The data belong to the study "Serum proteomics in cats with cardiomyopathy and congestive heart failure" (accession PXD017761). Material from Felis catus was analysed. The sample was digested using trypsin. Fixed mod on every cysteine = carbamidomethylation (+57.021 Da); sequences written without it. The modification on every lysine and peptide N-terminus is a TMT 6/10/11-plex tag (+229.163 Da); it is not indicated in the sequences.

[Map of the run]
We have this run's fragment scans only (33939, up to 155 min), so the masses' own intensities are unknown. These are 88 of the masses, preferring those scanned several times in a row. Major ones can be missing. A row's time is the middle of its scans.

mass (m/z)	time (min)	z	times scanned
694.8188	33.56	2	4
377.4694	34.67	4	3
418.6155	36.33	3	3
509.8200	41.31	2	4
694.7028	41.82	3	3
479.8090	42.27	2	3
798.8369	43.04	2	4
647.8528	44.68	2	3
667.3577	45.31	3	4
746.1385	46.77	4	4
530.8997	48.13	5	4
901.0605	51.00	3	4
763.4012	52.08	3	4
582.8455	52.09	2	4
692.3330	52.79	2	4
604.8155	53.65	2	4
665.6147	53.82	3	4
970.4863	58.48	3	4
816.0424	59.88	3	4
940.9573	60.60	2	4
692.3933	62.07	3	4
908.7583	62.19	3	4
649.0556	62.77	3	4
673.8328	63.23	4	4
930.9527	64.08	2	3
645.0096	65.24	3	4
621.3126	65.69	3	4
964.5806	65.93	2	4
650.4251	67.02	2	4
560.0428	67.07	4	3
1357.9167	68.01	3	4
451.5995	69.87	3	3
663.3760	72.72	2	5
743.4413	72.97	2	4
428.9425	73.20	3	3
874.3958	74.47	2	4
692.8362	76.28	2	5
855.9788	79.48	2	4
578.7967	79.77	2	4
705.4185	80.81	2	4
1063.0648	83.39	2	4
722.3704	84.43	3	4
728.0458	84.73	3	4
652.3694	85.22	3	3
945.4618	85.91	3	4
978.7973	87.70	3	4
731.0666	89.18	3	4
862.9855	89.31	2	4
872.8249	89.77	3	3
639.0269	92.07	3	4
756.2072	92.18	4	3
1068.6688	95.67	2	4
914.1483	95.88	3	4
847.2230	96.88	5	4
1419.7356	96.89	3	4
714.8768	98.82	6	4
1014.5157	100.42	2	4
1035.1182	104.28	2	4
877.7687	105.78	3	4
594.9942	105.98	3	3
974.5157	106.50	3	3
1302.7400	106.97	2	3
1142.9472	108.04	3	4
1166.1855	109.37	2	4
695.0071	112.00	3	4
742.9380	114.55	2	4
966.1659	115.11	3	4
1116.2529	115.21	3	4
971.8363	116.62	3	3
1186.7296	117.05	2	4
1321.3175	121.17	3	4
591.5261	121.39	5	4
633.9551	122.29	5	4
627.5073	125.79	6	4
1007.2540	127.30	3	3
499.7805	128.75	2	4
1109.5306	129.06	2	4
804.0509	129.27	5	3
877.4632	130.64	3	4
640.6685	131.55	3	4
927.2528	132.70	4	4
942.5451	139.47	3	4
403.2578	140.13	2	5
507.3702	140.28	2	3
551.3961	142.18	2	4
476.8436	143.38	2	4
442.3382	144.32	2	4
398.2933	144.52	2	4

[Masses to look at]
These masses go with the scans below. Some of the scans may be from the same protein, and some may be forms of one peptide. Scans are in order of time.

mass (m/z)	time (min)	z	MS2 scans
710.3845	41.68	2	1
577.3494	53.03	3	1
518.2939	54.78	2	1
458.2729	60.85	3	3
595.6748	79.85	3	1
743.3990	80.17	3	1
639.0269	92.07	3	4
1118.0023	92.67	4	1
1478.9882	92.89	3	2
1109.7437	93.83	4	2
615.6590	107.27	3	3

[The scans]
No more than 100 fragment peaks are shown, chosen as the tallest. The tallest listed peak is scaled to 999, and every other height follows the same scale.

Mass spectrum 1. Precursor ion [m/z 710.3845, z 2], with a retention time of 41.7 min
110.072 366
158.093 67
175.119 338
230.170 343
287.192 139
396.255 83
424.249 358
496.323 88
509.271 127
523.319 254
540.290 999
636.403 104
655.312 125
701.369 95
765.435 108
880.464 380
Interpretation: GHVLEN[Deamidated]HVER
Probability correct: 99%
From: Inter-alpha-trypsin inhibitor heavy chain H1 (ITIH1, A0ABI8AD18)
Explained peaks:
540.290: y4
880.464: b6
110.072: immonium H
424.249: b2
230.170: whole tag
175.119: y1
523.319: b3
287.192: b1
509.271: b7^2
655.312: y5
765.435: b5
636.403: b4
701.369: p-H2O^2
396.255: a2
158.093: y1-NH3

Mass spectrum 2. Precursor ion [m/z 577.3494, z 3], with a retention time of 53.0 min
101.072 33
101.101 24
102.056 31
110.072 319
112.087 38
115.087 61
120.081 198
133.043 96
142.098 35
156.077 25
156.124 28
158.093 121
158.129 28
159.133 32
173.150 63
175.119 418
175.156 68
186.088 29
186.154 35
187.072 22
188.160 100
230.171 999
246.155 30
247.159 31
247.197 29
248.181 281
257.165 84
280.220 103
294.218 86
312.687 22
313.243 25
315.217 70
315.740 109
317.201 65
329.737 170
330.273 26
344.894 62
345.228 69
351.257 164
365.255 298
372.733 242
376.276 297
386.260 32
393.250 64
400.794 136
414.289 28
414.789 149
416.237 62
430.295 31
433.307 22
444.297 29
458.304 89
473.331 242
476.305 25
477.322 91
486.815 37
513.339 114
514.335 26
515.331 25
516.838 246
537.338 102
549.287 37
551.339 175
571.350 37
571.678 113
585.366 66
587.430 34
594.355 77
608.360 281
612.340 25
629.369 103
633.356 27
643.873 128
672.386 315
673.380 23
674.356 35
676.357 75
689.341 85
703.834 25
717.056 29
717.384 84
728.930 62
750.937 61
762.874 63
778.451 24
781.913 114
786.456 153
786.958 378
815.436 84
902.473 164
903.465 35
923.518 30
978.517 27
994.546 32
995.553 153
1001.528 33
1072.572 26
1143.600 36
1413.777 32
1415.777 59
Interpretation: KAAVSGENAGLVR
Probability correct: 99%
From: Inter-alpha-trypsin inhibitor heavy chain H1 (ITIH1, A0ABI8AD18)
Explained peaks:
230.171: whole tag
175.119: y1
672.386: b10^2
365.255: b3^2
608.360: b8^2
551.339: b7^2
329.737: b2^2
902.473: y9
414.789: b4^2
643.873: b9^2
158.093: y1-NH3
571.678: p-NH3^3
629.369: y6
458.304: b5^2
294.218: b1^2
257.165: y2-NH3
815.436: y8
728.930: b11^2
112.087: immonium R-NH3
486.815: b6^2
571.350: p-H2O^3
1143.600: y12
587.430: b1
1001.528: y10
102.056: immonium E
444.297: y4
1072.572: y11
515.331: y5
612.340: y6-NH3
778.451: b12^2

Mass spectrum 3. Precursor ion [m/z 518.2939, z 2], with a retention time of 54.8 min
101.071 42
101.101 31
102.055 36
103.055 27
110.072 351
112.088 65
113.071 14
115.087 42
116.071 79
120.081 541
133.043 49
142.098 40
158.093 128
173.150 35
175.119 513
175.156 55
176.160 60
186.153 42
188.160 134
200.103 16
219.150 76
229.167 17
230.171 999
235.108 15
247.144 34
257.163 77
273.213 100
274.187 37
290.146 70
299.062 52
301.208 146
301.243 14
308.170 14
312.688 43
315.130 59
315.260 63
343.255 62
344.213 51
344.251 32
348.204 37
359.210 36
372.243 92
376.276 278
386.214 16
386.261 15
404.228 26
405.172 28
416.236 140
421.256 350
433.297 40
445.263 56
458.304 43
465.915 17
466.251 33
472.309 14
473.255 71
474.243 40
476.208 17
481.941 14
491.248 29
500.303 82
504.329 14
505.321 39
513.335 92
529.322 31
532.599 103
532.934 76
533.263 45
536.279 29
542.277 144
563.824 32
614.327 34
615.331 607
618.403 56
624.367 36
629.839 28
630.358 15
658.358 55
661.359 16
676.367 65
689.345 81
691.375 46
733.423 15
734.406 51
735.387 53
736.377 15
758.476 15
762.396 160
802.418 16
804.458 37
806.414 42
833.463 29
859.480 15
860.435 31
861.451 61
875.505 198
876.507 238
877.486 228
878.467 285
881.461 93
Interpretation: AAQDFVR
Probability correct: 99%
From: Inter-alpha-trypsin inhibitor heavy chain H1 (ITIH1, A0ABI8AD18)
Explained peaks:
230.171: whole tag
615.331: b4
120.081: immonium F
175.119: y1
421.256: y3
762.396: b5
301.208: b1
158.093: y1-NH3
273.213: a1
372.243: b2
500.303: b3
257.163: y2-NH3
112.088: immonium R-NH3
315.130: int(AQD)
735.387: y6
734.406: a5
101.071: immonium Q
274.187: y2
344.251: a2
536.279: y4
404.228: y3-NH3
472.309: a3

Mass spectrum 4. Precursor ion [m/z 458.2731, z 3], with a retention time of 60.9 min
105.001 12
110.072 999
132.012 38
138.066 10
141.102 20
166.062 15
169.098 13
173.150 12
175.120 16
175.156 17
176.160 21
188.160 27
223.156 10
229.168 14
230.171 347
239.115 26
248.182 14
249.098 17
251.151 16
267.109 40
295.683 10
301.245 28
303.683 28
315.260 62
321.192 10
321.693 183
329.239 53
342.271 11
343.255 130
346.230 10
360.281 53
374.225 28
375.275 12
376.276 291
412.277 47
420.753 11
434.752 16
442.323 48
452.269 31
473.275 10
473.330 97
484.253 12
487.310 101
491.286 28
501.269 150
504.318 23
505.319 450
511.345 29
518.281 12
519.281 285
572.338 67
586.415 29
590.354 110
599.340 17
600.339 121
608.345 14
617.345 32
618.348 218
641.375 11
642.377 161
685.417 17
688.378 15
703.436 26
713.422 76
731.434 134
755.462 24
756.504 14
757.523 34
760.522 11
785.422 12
Interpretation: GSLVPASAANVR with an M+2 precursor
Probability correct: 60%
From: Inter-alpha-trypsin inhibitor heavy chain H1 (ITIH1, A0ABI8AD18), if the peptide is right
Explained peaks:
230.171: whole tag
618.348: y6+i
487.310: b3
617.345: y6
374.225: b2
175.120: y1
688.378: y7
785.422: y8
346.230: a2

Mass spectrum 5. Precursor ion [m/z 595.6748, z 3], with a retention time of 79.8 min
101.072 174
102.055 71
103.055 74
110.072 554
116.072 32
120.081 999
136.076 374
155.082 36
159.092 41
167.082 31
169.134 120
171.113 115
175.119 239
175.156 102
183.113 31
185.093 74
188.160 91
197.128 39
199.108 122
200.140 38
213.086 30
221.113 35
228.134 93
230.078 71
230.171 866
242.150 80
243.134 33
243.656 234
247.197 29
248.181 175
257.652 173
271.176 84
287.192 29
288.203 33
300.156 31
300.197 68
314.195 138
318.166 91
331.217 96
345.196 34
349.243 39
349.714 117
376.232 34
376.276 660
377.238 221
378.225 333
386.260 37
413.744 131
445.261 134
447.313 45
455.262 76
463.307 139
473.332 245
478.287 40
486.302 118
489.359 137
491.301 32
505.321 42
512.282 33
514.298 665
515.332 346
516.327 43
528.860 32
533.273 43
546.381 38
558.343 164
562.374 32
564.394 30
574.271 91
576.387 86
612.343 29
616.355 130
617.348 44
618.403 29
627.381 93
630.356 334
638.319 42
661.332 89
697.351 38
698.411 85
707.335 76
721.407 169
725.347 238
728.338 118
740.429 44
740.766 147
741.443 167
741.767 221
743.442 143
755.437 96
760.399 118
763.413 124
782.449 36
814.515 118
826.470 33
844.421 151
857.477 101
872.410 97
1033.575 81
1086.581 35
Interpretation: FHLAGATNLN[Deamidated]GGLLR with an M+1 precursor
Probability correct: 90%
From: Inter-alpha-trypsin inhibitor heavy chain H1 (ITIH1, A0ABI8AD18)
Explained peaks:
120.081: immonium F
230.171: whole tag
514.298: b2
110.072: immonium H
515.332: y5
630.356: y6
378.225: b5^2
175.119: y1
377.238: b1
257.652: b2^2
743.442: y7
314.195: b3^2
413.744: b6^2
486.302: a2
349.714: b4^2
857.477: y8
755.437: b5
627.381: b3
228.134: int(GGL)
698.411: b4
271.176: y2-NH3
242.150: int(LAG)
455.262: b7-H2O^2
230.078: int(N[Deamidated]GG)
349.243: a1
1086.581: y11
826.470: b6
512.282: b8-H2O^2
288.203: y2

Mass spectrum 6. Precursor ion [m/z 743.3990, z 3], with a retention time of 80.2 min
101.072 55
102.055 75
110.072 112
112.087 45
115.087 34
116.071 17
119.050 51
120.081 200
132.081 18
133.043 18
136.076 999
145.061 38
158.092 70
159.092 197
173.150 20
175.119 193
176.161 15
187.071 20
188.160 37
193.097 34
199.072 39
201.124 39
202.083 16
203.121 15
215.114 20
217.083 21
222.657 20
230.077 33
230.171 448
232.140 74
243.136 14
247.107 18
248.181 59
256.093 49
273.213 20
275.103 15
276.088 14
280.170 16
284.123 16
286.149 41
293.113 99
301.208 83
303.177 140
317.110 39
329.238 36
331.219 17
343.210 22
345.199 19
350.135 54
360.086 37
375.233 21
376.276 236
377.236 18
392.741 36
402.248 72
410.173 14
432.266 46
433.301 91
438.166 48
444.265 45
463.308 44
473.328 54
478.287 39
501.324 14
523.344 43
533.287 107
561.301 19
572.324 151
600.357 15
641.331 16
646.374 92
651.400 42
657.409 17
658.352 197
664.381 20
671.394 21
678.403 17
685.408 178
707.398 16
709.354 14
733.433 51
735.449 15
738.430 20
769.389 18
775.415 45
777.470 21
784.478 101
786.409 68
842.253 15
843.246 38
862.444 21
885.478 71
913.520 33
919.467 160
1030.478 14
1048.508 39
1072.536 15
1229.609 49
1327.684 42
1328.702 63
Interpretation: HKQYYEGSEIMVAGR with an M+2 precursor
Probability correct: 98%
From: Inter-alpha-trypsin inhibitor heavy chain H1 (ITIH1, A0ABI8AD18)
Explained peaks:
136.076: immonium Y
230.171: whole tag
175.119: y1
919.467: y9
303.177: y3
110.072: immonium H
533.287: y5
646.374: y6
102.055: immonium E
232.140: y2
402.248: y4
158.092: y1-NH3
101.072: immonium Q
350.135: int(YEG)
775.415: y7
112.087: immonium R-NH3
286.149: y3-NH3
1048.508: y10
862.444: y8
215.114: y2-NH3

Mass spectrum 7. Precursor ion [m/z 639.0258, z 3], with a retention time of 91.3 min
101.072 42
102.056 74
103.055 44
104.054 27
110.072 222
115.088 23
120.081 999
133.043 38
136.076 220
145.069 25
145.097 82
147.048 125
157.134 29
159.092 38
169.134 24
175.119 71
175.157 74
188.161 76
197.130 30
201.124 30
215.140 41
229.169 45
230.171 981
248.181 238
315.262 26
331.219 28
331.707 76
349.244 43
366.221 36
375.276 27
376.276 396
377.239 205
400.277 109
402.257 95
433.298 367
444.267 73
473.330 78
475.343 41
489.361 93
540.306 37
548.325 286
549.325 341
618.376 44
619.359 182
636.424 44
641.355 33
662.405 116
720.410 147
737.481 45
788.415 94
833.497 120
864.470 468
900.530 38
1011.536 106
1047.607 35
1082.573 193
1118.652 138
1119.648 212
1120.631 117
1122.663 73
Interpretation: TAFISDFAITADGK
Probability correct: 99%
From: Inter-alpha-trypsin inhibitor heavy chain H1 (ITIH1, A0ABI8AD18)
Explained peaks:
120.081: immonium F
230.171: whole tag
864.470: b6
376.276: y1
433.298: y2
549.325: b3
548.325: y3
1082.573: b8
619.359: y4
720.410: y5
833.497: y6
662.405: b4
1011.536: b7
402.257: b2
215.140: int(IT)
201.124: int(IS)
197.130: int(IT-H2O)
331.219: b1

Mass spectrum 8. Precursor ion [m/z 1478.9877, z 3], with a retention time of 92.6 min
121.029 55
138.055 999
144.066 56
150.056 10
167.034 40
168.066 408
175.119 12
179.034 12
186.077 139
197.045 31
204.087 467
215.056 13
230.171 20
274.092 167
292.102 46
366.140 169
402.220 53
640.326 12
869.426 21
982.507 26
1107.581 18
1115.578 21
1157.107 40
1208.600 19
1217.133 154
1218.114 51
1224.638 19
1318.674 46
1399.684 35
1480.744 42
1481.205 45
Interpretation: GDTHTQILEGLGFN[Glycan:HexNAc4Hex5NeuAc2]LTER
Probability correct: 90%
From: Serpin domain-containing protein (SERPINA4, A0ABI7Y024)
Explained peaks:
138.055: ox HexNAc fragment
204.087: ox HexNAc
168.066: ox HexNAc-2H2O
366.140: ox HexHexNAc
274.092: ox NeuAc-H2O
1217.133: Y1^2
186.077: ox HexNAc-H2O
144.066: ox HexNAc fragment
402.220: b2
292.102: ox NeuAc
1318.674: Y2^2
1480.744: Y4^2
1399.684: Y3^2
982.507: b7
869.426: b6
1115.578: Y0^2
230.171: whole tag
1224.638: b9
640.326: b4
175.119: y1

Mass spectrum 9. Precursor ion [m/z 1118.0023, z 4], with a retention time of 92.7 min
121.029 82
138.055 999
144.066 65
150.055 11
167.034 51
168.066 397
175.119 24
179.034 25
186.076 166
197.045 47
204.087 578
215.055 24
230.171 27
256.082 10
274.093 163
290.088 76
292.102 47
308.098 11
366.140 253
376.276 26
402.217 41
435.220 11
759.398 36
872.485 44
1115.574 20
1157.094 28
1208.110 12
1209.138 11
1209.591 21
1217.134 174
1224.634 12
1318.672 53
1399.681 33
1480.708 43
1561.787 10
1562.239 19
Interpretation: GDTHTQILEGLGFNLTER, glycosylated (about 2239 Da of glycan, composition uncertain)
Probability correct: 90%
From: Serpin domain-containing protein (SERPINA4, A0ABI7Y024)
Explained peaks:
138.055: ox HexNAc fragment
204.087: ox HexNAc
168.066: ox HexNAc-2H2O
366.140: ox HexHexNAc
1217.134: Y1^2
186.076: ox HexNAc-H2O
144.066: ox HexNAc fragment
1318.672: Y2^2
1480.708: Y4^2
402.217: b2
1399.681: Y3^2
230.171: whole tag
175.119: y1
1115.574: Y0^2
1224.634: b9
435.220: b6^2

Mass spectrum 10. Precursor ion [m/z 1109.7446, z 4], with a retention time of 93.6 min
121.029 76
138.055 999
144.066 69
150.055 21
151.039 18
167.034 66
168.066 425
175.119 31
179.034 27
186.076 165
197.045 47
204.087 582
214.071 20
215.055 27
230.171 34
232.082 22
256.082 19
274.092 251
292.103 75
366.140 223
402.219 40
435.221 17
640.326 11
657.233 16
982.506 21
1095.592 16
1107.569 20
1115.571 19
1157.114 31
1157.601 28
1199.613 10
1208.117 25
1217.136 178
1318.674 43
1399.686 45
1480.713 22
Interpretation: GDTHTQILEGLGFN[Glycan:HexNAc4Hex5NeuAc2]LTER with an M+1 precursor
Probability correct: 90%
From: Serpin domain-containing protein (SERPINA4, A0ABI7Y024)
Explained peaks:
138.055: ox HexNAc fragment
204.087: ox HexNAc
168.066: ox HexNAc-2H2O
274.092: ox NeuAc-H2O
366.140: ox HexHexNAc
1217.136: Y1^2
186.076: ox HexNAc-H2O
292.103: ox NeuAc
144.066: ox HexNAc fragment
1399.686: Y3^2
1318.674: Y2^2
402.219: b2
230.171: whole tag
175.119: y1
1480.713: Y4^2
435.221: b6^2
1095.592: b8
657.233: ox HexHexNAcNeuAc
640.326: b4

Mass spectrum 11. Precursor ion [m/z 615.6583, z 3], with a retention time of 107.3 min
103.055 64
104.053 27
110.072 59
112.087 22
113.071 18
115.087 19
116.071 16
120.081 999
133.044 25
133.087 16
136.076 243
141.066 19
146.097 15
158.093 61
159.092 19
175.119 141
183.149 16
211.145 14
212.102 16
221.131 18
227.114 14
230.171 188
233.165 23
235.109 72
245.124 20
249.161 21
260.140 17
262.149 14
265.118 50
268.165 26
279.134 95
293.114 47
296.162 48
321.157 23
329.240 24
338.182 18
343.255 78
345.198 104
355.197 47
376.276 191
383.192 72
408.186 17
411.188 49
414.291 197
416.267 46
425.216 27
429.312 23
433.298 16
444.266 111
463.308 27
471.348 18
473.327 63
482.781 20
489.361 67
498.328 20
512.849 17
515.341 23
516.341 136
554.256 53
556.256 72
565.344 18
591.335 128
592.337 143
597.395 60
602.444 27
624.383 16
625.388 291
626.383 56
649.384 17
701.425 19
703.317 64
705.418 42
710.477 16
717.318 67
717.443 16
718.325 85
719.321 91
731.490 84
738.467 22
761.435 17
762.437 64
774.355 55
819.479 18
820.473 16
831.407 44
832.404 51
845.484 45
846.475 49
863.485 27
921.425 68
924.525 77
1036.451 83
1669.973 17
Interpretation: IAPNLADFAFSMYR
Probability correct: 98%
From: Serpin domain-containing protein (SERPINA4, A0ABI7Y024)
Explained peaks:
120.081: immonium F
625.388: b4
136.076: immonium Y
414.291: b2
230.171: whole tag
175.119: y1
1036.451: y8
343.255: b1
924.525: b7
556.256: y4
235.109: int(FS)
921.425: y7
703.317: y5
158.093: y1-NH3
597.395: a4
774.355: y6
554.256: y9^2
104.053: immonium M
321.157: y2-NH3
112.087: immonium R-NH3
738.467: b5
338.182: y2
212.102: int(PN)
710.477: a5

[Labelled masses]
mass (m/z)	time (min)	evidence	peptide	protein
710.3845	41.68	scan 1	GHVLEN[Deamidated]HVER	ITIH1
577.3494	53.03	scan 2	KAAVSGENAGLVR	ITIH1
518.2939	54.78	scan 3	AAQDFVR	ITIH1
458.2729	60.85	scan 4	GSLVPASAANVR with an M+2 precursor (uncertain)	ITIH1, if the peptide is right
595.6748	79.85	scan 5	FHLAGATNLN[Deamidated]GGLLR with an M+1 precursor	ITIH1
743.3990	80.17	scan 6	HKQYYEGSEIMVAGR with an M+2 precursor	ITIH1
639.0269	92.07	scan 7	TAFISDFAITADGK	ITIH1
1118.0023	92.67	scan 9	GDTHTQILEGLGFNLTER, glycosylated (about 2239 Da of glycan, composition uncertain)	SERPINA4
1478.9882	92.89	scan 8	GDTHTQILEGLGFN[Glycan:HexNAc4Hex5NeuAc2]LTER	SERPINA4
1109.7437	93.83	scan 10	GDTHTQILEGLGFN[Glycan:HexNAc4Hex5NeuAc2]LTER with an M+1 precursor	SERPINA4
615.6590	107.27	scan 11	IAPNLADFAFSMYR	SERPINA4

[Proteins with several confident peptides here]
- Scans 1, 2, 3, 5, 6 and 7: 6 peptides of Inter-alpha-trypsin inhibitor heavy chain H1 (ITIH1, A0ABI8AD18). These scans cover residues 93-106, 124-136, 353-359, 361-375, 499-513 and 554-563 of its 910 residues. Scan 4 may belong here too.
- Scans 8, 9, 10 and 11: 2 peptides of Serpin domain-containing protein (SERPINA4, A0ABI7Y024). These scans cover residues 117-130 and 161-178 of its 500 residues.